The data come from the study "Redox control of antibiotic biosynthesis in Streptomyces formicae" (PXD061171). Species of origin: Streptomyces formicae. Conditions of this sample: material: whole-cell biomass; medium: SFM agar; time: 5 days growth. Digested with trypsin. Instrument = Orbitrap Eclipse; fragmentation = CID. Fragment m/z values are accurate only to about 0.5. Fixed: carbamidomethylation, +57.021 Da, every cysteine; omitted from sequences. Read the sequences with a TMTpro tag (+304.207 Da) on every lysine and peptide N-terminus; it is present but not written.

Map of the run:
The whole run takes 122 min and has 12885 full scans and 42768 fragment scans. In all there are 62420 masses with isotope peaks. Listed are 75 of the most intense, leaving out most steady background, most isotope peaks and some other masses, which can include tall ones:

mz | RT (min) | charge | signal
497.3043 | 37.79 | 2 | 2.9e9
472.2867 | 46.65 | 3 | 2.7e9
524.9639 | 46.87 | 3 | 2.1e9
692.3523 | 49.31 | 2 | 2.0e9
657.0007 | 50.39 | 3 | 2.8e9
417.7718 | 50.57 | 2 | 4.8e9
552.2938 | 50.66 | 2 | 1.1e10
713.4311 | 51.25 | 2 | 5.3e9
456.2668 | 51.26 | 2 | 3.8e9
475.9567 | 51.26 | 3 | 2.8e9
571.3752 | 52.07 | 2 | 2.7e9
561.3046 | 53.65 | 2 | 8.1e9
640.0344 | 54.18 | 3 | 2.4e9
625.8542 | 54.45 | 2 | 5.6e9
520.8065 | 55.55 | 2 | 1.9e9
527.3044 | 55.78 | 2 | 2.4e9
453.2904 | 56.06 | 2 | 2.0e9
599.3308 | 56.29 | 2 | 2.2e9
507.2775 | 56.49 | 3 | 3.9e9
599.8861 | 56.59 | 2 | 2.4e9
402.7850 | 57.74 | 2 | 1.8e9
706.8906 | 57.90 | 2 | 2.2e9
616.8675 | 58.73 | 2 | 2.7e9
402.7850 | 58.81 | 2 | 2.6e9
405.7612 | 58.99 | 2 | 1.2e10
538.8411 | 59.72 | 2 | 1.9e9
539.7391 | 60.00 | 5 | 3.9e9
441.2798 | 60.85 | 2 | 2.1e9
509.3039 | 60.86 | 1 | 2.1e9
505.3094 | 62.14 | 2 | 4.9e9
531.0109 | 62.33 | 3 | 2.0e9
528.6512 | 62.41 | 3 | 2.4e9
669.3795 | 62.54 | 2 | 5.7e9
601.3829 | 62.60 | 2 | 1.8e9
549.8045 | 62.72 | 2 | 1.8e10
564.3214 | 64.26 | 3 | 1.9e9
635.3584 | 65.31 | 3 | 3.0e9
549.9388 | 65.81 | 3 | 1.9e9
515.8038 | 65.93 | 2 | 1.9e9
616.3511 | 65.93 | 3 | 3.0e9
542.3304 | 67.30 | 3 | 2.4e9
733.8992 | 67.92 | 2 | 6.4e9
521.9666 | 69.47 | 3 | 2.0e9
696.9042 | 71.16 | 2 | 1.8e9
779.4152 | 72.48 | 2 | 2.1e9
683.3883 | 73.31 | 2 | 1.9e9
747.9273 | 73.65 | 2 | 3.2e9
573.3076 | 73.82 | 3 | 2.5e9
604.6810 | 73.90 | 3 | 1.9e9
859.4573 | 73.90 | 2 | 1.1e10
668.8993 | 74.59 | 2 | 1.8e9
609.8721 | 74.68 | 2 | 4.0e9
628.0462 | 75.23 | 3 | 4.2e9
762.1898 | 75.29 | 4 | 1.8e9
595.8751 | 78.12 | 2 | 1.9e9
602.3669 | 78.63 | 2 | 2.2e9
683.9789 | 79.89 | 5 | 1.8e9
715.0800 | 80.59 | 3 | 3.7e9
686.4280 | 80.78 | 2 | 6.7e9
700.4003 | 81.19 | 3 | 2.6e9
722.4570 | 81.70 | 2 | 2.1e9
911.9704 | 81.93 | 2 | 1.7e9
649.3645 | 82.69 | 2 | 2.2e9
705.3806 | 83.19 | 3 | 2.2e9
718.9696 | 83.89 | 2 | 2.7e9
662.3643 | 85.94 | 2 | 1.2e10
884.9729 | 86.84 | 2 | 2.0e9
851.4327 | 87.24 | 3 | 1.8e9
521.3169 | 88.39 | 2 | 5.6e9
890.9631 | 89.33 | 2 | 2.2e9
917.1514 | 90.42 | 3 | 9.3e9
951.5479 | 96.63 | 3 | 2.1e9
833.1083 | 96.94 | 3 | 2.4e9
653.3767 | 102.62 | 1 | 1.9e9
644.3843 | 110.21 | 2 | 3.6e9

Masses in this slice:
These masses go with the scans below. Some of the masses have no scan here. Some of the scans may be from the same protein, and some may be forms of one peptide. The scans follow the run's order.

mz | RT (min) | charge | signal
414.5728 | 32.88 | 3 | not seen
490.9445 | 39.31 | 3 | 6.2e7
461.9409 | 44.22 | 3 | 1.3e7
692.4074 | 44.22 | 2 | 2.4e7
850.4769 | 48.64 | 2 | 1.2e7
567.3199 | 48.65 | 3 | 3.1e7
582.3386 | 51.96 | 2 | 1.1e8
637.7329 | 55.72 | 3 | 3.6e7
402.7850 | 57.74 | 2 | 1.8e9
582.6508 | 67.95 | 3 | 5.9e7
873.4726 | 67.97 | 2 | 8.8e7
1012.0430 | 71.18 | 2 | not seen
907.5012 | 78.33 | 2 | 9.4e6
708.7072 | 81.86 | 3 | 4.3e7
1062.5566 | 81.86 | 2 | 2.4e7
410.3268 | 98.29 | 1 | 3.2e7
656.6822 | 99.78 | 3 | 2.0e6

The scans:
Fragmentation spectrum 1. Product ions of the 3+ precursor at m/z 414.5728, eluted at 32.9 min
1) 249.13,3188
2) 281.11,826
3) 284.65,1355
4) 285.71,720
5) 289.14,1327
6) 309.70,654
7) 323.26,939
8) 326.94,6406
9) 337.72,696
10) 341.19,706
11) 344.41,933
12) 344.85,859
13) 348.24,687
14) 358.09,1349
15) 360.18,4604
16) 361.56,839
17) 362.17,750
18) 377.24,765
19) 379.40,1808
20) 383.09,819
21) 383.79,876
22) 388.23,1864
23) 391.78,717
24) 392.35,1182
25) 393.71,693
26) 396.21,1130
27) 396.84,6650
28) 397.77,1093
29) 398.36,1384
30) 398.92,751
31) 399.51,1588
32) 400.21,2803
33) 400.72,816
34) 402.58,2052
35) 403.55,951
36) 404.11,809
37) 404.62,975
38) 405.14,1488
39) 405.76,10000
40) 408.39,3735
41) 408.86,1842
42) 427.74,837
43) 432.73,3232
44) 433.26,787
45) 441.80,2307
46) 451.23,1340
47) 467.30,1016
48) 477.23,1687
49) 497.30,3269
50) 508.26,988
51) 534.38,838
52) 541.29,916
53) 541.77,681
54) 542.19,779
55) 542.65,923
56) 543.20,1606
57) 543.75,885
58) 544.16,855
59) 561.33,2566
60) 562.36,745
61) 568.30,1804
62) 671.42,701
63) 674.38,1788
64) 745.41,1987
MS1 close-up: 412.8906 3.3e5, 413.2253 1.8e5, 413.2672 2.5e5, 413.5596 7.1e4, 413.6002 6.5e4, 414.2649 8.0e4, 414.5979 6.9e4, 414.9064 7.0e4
Top hit: QAGLAHAGGR, very high
Explained peaks: 249.13 y5++, 284.65 y6++, 289.14 y3, 341.19 y7++, 360.18 y4, 432.73 b6-H2O++, 433.26 b1, 441.80 b6++, 477.23 b7++, 497.30 y5, 534.38 b9++, 561.33 b3, 562.36 b3 isotope, 568.30 y6, 674.38 b4, 745.41 b5

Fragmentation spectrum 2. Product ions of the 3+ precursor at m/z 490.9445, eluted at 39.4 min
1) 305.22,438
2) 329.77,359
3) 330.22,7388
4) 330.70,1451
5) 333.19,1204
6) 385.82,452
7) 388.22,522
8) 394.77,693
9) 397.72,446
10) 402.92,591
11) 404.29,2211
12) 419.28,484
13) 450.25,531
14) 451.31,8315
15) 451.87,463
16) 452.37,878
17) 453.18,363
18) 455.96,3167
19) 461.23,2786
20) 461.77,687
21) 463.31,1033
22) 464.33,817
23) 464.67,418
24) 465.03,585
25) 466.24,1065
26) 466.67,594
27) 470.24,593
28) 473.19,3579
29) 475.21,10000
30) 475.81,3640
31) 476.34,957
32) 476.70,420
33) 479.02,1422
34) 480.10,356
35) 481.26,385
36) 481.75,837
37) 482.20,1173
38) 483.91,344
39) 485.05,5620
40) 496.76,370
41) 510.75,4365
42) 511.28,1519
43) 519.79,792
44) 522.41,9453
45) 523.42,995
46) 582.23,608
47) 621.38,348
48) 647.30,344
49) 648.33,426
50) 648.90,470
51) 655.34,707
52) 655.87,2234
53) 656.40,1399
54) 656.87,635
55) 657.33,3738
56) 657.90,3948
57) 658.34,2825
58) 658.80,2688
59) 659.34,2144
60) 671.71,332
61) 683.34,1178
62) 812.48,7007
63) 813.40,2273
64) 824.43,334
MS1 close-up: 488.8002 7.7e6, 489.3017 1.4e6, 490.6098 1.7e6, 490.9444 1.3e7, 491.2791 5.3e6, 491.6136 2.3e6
Top hit: NYTEHAK, very high
Explained peaks: 330.22 y3++, 394.77 y4++, 419.28 b1, 451.31 y1, 466.24 b5-H2O++, 475.21 b5++, 485.05 prec-H2O+++, 510.75 b6++, 522.41 y2, 523.42 y2 isotope, 582.23 b2, 655.34 a3, 683.34 b3, 812.48 b4, 813.40 b4 isotope

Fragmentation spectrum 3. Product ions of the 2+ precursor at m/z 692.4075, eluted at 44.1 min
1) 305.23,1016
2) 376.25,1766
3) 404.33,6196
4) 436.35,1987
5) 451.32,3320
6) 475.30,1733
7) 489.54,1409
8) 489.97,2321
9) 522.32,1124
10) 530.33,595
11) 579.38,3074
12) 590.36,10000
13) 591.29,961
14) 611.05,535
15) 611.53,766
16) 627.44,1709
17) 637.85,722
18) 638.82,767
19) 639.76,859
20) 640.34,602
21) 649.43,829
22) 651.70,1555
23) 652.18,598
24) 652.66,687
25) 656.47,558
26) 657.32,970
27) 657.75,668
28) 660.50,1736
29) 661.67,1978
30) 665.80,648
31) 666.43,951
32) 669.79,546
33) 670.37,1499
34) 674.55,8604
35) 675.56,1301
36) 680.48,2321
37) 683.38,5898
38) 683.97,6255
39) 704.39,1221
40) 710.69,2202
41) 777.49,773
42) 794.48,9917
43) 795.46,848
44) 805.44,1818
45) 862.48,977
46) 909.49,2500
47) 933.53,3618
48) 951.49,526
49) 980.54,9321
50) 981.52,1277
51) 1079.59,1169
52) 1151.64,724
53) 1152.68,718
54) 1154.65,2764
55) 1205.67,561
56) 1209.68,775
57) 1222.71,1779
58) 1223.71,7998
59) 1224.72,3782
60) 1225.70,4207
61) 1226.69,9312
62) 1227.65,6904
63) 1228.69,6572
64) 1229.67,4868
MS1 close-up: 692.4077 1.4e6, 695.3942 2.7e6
Top hit: VADNTGAK, very high
Explained peaks: 376.25 a1, 404.33 b1, 451.32 y1, 475.30 b2, 522.32 y2, 579.38 y3, 590.36 b3, 591.29 b3 isotope, 680.48 y4, 683.38 prec-H2O++, 704.39 b4, 794.48 y5, 795.46 y5 isotope, 805.44 b5, 862.48 b6, 909.49 y6, 933.53 b7, 980.54 y7, 981.52 y7 isotope

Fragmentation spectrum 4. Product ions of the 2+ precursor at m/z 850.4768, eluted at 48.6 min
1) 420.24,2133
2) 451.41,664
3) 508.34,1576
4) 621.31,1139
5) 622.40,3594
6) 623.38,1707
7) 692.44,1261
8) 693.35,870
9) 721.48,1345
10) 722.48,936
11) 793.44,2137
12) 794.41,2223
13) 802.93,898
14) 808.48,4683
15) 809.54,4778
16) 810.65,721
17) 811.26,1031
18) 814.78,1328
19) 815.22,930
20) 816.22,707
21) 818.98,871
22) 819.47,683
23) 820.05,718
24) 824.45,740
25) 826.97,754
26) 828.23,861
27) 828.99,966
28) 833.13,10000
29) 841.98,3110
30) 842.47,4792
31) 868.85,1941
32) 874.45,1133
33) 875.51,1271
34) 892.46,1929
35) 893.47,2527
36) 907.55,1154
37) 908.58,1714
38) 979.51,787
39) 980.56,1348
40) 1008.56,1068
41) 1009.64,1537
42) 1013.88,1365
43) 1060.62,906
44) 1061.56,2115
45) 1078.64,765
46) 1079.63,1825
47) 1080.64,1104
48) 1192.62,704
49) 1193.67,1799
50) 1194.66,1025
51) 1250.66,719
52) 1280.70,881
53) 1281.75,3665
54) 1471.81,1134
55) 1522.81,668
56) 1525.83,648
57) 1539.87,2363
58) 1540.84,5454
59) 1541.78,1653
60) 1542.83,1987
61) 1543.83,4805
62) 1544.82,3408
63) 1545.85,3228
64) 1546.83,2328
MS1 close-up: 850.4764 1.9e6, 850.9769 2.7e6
Top hit: DSNATVSVNGK, very high
Explained peaks: 420.24 b1, 451.41 y1, 508.34 y2, 621.31 b3, 622.40 y3, 623.38 y3 isotope, 692.44 b4, 721.48 y4, 793.44 b5, 808.48 y5, 874.45 b6-H2O, 875.51 b6-NH3, 892.46 b6, 907.55 y6, 979.51 b7, 1008.56 y7, 1060.62 b8-H2O, 1061.56 b8-NH3, 1078.64 b8, 1079.63 y8, 1080.64 y8 isotope, 1192.62 b9, 1193.67 y9, 1194.66 y9 isotope, 1280.70 y10

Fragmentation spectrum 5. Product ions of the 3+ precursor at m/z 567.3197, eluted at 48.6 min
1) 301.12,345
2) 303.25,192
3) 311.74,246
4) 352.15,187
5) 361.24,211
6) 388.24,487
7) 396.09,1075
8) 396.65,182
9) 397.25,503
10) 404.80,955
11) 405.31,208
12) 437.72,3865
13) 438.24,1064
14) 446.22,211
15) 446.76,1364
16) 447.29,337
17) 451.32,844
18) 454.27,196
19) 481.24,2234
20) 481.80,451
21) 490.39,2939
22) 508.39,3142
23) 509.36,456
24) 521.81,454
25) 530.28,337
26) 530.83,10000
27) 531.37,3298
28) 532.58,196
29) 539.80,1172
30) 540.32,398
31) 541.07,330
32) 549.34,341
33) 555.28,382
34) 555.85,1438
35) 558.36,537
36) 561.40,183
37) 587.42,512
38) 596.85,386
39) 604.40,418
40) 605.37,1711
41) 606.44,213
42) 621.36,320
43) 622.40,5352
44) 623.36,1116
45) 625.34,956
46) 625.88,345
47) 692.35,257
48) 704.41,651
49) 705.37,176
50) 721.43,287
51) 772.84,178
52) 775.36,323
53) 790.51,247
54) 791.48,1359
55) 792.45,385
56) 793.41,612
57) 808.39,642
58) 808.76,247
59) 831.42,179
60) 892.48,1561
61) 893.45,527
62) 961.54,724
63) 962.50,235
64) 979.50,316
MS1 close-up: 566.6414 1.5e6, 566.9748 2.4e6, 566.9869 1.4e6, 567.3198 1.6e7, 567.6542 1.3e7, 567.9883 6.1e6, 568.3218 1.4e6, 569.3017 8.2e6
The same neutral mass as scan 4, in a different charge state and at about the same time. Shared peaks include that scan's b4, b5, b6, b7, y1, y2, y3 and y4.
Top hit: DSNATVSVNGK, very high
Explained peaks: 361.24 y4++, 404.80 y5++, 437.72 b6-H2O++, 446.76 b6++, 451.32 y1, 481.24 b7-H2O++, 490.39 b7++ or y2-H2O, 508.39 y2, 509.36 y2 isotope, 530.83 b8-H2O++, 539.80 b8++, 605.37 y3-NH3, 606.44 y3-NH3 isotope, 621.36 b3, 622.40 y3, 623.36 y3 isotope, 625.34 b10++, 692.35 b4, 704.41 y4-NH3, 705.37 y4-NH3 isotope, 721.43 y4, 775.36 b5-H2O, 790.51 y5-H2O, 791.48 y5-NH3, 792.45 y5-NH3 isotope, 793.41 b5, 892.48 b6, 893.45 b6 isotope, 961.54 b7-H2O, 979.50 b7

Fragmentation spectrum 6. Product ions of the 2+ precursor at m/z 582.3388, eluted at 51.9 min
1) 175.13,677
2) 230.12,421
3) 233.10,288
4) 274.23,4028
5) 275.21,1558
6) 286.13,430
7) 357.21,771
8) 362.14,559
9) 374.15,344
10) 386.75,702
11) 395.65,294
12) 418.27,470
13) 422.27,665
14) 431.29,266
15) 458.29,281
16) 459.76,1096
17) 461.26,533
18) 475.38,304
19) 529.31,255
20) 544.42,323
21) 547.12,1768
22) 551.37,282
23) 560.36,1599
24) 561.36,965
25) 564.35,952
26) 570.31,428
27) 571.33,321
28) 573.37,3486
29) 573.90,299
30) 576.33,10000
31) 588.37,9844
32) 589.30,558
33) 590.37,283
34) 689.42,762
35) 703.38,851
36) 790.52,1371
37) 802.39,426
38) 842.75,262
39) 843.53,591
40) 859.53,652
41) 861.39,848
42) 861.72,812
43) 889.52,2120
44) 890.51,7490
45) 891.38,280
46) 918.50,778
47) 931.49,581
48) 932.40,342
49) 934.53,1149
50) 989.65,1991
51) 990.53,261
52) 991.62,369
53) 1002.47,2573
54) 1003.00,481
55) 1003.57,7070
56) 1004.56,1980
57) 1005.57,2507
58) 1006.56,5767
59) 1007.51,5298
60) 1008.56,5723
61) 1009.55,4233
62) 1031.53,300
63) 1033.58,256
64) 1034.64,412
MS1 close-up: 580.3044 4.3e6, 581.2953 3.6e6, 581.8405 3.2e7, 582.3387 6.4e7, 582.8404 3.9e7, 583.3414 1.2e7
Top hit: GVDLTAGAR, very high
Explained peaks: 175.13 y1, 286.13 y3-NH3, 357.21 y4-NH3, 362.14 b1, 374.15 y4, 458.29 y5-NH3, 461.26 b2, 475.38 y5, 570.31 y6-H2O, 573.37 prec-H2O++, 576.33 b3, 588.37 y6, 589.30 y6 isotope, 689.42 b4, 703.38 y7, 790.52 b5, 802.39 y8, 843.53 b6-H2O, 861.39 b6, 918.50 b7, 989.65 b8, 990.53 b8 isotope

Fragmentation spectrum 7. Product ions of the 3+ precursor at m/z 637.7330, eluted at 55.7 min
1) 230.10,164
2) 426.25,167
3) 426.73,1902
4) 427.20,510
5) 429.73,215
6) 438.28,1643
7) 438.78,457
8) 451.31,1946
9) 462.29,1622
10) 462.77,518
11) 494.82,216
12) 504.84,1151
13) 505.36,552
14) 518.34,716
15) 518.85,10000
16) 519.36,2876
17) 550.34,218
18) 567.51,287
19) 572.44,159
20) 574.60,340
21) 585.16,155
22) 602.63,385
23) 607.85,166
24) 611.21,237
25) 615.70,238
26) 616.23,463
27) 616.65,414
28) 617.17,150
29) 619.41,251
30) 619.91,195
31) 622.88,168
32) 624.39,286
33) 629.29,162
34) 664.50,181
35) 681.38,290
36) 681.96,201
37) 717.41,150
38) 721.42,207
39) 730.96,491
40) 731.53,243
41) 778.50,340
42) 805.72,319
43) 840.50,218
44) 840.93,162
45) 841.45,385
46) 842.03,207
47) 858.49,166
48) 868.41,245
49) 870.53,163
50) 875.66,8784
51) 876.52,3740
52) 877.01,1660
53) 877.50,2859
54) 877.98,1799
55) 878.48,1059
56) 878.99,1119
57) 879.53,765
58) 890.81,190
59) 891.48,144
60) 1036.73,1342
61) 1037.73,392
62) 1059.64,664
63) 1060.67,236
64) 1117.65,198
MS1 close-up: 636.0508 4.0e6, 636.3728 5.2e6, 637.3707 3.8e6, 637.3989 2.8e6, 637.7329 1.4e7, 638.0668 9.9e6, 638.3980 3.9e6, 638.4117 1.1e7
Top hit: KDAIPGGNVK, very high
Explained peaks: 426.73 b2++, 438.28 y6++, 451.31 y1, 462.29 b3++, 494.82 y7++, 518.85 b4++, 550.34 y2, 567.51 b5++, 624.39 b7++, 681.38 b8++, 721.42 y4, 730.96 b9++, 778.50 y5, 875.66 y6, 876.52 y6 isotope, 1036.73 b4, 1037.73 b4 isotope, 1059.64 y8, 1060.67 y8 isotope

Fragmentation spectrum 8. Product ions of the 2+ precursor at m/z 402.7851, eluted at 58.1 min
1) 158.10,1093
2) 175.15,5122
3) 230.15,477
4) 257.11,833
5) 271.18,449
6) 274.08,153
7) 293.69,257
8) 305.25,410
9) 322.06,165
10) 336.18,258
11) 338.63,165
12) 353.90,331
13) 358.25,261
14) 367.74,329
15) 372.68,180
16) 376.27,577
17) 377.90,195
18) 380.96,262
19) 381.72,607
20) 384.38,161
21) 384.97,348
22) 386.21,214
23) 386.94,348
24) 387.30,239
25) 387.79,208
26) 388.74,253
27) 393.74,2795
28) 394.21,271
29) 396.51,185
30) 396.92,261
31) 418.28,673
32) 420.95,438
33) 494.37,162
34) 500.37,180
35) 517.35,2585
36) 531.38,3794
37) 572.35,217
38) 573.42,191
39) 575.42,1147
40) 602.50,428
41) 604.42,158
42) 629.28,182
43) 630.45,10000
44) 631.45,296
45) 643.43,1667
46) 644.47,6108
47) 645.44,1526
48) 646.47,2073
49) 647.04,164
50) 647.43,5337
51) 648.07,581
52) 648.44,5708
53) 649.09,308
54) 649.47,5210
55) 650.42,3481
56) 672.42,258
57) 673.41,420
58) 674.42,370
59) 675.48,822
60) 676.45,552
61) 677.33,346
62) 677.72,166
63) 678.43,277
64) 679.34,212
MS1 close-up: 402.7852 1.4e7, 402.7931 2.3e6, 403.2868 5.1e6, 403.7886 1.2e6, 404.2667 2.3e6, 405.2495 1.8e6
Top hit: unassigned

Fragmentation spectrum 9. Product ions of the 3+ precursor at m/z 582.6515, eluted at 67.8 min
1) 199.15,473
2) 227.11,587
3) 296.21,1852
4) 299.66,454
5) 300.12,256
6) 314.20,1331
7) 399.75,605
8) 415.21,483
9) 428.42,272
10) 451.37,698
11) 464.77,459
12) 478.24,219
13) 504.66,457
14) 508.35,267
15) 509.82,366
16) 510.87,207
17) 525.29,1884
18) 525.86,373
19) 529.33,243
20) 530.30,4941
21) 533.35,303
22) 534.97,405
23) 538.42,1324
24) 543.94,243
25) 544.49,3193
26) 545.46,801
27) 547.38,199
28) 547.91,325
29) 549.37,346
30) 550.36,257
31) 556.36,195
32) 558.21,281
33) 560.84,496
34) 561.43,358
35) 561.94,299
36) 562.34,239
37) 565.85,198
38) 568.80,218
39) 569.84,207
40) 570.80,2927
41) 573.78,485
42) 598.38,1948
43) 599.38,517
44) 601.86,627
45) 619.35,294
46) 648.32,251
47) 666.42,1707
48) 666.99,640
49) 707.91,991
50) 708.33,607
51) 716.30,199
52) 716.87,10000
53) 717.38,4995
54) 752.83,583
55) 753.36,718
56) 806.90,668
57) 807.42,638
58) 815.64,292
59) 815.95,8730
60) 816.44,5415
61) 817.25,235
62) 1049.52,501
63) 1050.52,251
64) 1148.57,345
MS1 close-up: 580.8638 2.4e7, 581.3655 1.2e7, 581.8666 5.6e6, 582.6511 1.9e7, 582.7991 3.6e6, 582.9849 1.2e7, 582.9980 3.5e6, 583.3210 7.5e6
Top hit: TVHGVGYALETPTP, very high
Explained peaks: 199.15 y2-H2O, 296.21 y3-H2O, 314.20 y3, 415.21 y4, 509.82 b7++, 544.49 y5, 601.86 b9++, 666.42 b10++, 707.91 b11-H2O++, 716.87 b11++, 815.95 b13++

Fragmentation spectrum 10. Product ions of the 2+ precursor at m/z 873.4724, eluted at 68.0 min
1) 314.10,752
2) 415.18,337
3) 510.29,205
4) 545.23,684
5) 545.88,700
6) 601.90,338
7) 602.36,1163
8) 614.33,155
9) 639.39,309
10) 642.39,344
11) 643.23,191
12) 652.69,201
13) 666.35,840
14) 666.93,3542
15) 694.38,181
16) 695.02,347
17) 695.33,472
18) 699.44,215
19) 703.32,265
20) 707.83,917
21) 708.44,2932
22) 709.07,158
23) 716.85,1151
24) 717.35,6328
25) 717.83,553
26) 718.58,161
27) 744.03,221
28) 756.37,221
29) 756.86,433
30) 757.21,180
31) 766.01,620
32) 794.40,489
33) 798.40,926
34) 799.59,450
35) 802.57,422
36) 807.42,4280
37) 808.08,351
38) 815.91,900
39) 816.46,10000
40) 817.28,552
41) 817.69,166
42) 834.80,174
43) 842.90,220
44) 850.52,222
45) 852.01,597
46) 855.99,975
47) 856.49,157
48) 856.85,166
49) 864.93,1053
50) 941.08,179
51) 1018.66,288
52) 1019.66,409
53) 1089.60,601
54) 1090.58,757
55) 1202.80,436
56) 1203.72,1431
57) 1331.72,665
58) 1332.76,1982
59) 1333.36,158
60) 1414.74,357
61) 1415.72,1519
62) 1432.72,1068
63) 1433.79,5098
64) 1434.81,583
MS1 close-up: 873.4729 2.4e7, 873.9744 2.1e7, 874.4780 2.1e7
The same neutral mass as scan 9, in a different charge state and at about the same time. Recurring here: that scan's b10++, b11++, b13++, y3 and y4.
Top hit: TVHGVGYALETPTP, very high
Explained peaks: 314.10 y3, 415.18 y4, 545.23 b8++, 614.33 a3, 639.39 y6-H2O, 642.39 b3, 643.23 b3 isotope, 666.35 b10++, 699.44 b4, 707.83 b11-H2O++, 717.35 b11++, 798.40 b5, 799.59 b5 isotope, 815.91 b13++, 1018.66 b7, 1089.60 b8, 1202.80 b9, 1331.72 b10, 1414.74 b11-H2O, 1415.72 b11-NH3, 1432.72 b11

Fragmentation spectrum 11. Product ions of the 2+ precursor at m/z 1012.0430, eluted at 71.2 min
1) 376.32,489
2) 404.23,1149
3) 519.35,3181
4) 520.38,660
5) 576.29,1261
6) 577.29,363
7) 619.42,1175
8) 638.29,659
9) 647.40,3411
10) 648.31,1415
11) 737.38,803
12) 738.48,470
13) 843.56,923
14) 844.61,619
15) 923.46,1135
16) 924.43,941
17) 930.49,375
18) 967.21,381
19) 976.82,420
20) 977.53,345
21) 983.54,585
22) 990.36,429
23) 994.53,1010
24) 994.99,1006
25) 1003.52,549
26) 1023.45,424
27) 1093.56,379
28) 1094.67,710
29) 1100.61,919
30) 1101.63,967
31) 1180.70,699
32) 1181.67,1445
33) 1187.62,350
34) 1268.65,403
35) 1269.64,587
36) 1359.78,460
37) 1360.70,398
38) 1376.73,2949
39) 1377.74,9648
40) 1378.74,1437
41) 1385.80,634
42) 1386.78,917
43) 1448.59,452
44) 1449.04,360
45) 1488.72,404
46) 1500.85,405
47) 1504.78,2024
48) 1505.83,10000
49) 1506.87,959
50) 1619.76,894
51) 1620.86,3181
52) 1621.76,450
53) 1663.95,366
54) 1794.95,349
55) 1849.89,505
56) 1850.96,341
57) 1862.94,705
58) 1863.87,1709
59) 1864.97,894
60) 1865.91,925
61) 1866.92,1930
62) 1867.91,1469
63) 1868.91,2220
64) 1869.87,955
Top hit: VDGAPVSAVSVVNYGER, very high
Explained peaks: 376.32 a1, 404.23 b1, 519.35 b2, 520.38 b2 isotope, 576.29 b3, 577.29 b3 isotope, 619.42 a4, 638.29 y5, 647.40 b4, 648.31 b4 isotope, 737.38 y6, 738.48 y6 isotope, 843.56 b6, 844.61 b6 isotope, 923.46 y8, 930.49 b7, 983.54 b8-H2O, 1093.56 y10, 1100.61 b9, 1180.70 y11, 1187.62 b10, 1268.65 b11-H2O, 1359.78 y13-NH3, 1360.70 y13-NH3 isotope, 1376.73 y13, 1385.80 b12, 1504.78 y15, 1619.76 y16

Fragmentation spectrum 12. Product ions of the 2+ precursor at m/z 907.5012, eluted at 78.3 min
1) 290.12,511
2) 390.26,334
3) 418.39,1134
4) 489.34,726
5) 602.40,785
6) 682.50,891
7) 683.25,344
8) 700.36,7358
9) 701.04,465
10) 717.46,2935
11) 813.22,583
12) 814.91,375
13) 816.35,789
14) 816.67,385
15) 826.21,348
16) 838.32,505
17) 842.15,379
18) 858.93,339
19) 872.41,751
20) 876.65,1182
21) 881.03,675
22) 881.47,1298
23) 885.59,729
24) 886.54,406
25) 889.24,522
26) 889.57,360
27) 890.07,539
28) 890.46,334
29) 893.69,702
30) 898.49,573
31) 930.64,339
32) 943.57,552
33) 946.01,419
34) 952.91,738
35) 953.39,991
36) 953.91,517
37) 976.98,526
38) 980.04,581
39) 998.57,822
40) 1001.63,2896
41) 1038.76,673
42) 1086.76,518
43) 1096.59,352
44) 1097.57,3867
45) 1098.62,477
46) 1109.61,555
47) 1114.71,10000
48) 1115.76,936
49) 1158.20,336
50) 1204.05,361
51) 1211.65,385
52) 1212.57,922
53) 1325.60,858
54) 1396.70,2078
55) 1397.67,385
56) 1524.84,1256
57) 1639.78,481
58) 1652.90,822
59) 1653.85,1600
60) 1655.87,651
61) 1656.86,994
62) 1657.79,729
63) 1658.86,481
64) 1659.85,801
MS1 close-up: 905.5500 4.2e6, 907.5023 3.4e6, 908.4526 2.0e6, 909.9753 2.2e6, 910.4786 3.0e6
Top hit: LALDVNALPPTDDR, very high
Explained peaks: 290.12 y2, 390.26 a1, 418.39 b1, 489.34 b2, 602.40 b3, 700.36 y6, 717.46 b4, 816.67 b5, 898.49 prec-H2O++, 930.64 b6, 998.57 y9, 1001.63 b7, 1086.76 a8, 1096.59 b8-H2O, 1097.57 y10, 1098.62 y10 isotope, 1114.71 b8, 1115.76 b8 isotope, 1211.65 b9, 1212.57 y11, 1325.60 y12, 1396.70 y13, 1397.67 y13 isotope, 1524.84 b12, 1639.78 b13

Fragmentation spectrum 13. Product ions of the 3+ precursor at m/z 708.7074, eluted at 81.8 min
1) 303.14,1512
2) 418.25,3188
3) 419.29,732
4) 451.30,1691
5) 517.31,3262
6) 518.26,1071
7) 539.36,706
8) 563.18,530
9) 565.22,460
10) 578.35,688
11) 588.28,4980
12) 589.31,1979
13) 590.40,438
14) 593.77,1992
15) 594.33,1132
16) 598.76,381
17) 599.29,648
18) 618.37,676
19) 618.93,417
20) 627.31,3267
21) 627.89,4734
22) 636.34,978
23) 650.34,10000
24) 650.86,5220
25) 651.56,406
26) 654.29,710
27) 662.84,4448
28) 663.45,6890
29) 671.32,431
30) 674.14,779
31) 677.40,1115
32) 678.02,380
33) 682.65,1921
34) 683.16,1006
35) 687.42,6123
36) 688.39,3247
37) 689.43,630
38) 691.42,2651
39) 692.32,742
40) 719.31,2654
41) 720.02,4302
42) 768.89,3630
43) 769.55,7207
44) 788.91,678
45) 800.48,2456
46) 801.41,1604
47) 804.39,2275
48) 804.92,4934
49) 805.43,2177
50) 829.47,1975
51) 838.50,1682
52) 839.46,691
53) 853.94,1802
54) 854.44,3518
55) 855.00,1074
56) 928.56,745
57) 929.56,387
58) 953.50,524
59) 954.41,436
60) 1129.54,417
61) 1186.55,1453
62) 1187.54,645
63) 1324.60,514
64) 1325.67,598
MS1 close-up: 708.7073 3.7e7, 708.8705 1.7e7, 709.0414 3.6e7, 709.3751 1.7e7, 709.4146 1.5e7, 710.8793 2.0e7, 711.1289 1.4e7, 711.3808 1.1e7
Top hit: CIIFDQDGAIVAVDQR, very high
Explained peaks: 303.14 y2, 418.25 y3, 419.29 y3 isotope, 517.31 y4, 518.26 y4 isotope, 578.35 b2, 588.28 y5, 589.31 y5 isotope, 618.37 b8-H2O++, 627.31 b8++, 662.84 b9++, 663.45 a3, 687.42 y6, 688.39 y6 isotope, 691.42 b3, 692.32 b3 isotope, 719.31 b10++, 768.89 b11++, 800.48 y7, 801.41 y7 isotope, 804.92 b12++, 838.50 b4, 839.46 b4 isotope, 854.44 b13++, 928.56 y9, 929.56 y9 isotope, 953.50 b5, 1324.60 b9

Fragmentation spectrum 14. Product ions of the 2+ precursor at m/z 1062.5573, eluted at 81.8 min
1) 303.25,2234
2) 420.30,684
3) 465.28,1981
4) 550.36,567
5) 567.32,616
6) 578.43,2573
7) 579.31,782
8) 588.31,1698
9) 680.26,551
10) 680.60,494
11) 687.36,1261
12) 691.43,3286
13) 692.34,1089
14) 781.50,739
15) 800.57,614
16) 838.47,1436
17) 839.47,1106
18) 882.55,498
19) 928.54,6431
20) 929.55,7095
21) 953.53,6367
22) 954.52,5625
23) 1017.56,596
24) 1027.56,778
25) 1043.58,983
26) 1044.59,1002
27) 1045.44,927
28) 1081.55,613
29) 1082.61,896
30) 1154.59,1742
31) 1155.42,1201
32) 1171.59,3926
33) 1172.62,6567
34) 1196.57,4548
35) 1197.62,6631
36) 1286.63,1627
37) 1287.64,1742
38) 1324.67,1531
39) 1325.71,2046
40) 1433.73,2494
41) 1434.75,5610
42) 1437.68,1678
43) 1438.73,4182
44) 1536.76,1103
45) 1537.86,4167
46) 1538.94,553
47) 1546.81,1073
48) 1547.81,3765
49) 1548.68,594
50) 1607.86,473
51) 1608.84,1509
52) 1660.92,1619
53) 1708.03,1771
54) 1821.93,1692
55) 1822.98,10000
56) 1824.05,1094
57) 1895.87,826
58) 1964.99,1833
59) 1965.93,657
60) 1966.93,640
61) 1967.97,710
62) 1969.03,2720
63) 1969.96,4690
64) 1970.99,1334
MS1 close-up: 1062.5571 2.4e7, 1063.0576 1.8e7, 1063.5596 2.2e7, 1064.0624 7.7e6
The same neutral mass as scan 13, in a different charge state and at about the same time. The peaks in common include scan 13's b4, b5, b9, y2, y5, y6, y7 and y9.
Top hit: CIIFDQDGAIVAVDQR, very high
Explained peaks: 303.25 y2, 465.28 b1, 550.36 a2, 578.43 b2, 579.31 b2 isotope, 588.31 y5, 687.36 y6, 691.43 b3, 692.34 b3 isotope, 800.57 y7, 838.47 b4, 928.54 y9, 953.53 b5, 1043.58 y10, 1081.55 b6, 1154.59 y11-NH3, 1155.42 y11-NH3 isotope, 1171.59 y11, 1196.57 b7, 1286.63 y12, 1324.67 b9, 1433.73 y13, 1437.68 b10, 1536.76 b11, 1546.81 y14, 1607.86 b12, 1821.93 b14

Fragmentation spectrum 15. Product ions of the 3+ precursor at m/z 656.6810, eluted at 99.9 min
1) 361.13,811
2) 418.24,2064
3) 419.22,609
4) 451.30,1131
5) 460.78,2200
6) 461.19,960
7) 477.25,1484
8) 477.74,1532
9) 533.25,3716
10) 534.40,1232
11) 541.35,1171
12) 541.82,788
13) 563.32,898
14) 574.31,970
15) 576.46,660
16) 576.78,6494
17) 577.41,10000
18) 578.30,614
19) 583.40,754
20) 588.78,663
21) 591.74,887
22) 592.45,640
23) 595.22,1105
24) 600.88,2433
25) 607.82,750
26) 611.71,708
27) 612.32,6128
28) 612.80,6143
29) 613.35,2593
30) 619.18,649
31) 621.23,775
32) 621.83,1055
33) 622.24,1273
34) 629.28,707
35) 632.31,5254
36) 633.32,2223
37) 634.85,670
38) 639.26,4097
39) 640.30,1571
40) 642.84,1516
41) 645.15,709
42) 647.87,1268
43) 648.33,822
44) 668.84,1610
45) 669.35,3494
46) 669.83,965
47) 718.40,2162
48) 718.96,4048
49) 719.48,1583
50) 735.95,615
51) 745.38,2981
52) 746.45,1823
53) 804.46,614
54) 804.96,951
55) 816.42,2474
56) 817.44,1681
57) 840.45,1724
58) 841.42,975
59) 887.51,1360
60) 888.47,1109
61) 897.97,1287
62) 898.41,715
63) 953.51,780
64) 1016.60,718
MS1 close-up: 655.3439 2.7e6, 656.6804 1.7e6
Top hit: AEMFGLQAAIVDGWR, high
Explained peaks: 361.13 y2, 418.24 y3, 419.22 y3 isotope, 477.25 a2 or b6++, 533.25 y4, 534.40 y4 isotope, 541.35 b7++, 576.78 b8++, 612.80 b9++, 632.31 y5, 633.32 y5 isotope, 669.35 b10++, 718.40 b11++, 745.38 y6, 746.45 y6 isotope, 804.46 b13++, 816.42 y7, 817.44 y7 isotope, 840.45 b5, 841.42 b5 isotope, 887.51 y8, 953.51 b6

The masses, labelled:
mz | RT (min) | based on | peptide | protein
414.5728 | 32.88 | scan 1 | QAGLAHAGGR | GCN5-related N-acetyltransferase (A0A291QLM1)
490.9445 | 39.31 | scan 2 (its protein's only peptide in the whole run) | NYTEHAK | 5-carboxymethyl-2-hydroxymuconate delta-isomerase (A0A291QGK8) (rests on one peptide)
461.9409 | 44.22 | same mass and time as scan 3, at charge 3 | VADNTGAK | rplN
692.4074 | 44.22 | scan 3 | VADNTGAK | rplN
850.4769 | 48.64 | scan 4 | DSNATVSVNGK | Dimeric protein (A0A291QAI4)
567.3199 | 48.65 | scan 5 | DSNATVSVNGK | Dimeric protein (A0A291QAI4)
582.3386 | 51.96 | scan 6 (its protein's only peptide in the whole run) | GVDLTAGAR | Uncharacterized protein (A0A291QK25) (rests on one peptide)
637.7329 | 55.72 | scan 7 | KDAIPGGNVK | rplN
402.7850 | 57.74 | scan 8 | no label | -
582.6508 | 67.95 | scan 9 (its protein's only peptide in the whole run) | TVHGVGYALETPTP | Putative two-component system response regulator (A0A291QG50) (rests on one peptide)
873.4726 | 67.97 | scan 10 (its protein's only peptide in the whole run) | TVHGVGYALETPTP | Putative two-component system response regulator (A0A291QG50) (rests on one peptide)
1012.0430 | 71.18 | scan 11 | VDGAPVSAVSVVNYGER | GCN5-related N-acetyltransferase (A0A291QLM1)
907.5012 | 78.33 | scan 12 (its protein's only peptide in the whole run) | LALDVNALPPTDDR | gatD (rests on one peptide)
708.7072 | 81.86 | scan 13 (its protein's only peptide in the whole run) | CIIFDQDGAIVAVDQR | glpK (rests on one peptide)
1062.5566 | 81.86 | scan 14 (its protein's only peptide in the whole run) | CIIFDQDGAIVAVDQR | glpK (rests on one peptide)
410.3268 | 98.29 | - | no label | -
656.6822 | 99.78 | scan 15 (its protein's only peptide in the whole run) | AEMFGLQAAIVDGWR | ybeY (rests on one peptide)

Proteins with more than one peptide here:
- Scans 1 and 11: 2 peptides of GCN5-related N-acetyltransferase (KY5_7327, A0A291QLM1). These scans cover residues 54-70 and 94-103 of its 285 residues.
- Scans 3 and 7: 2 peptides of Large ribosomal subunit protein uL14 (rplN, A0A291QEE5). These scans cover residues 10-17 and 44-53 of its 122 residues.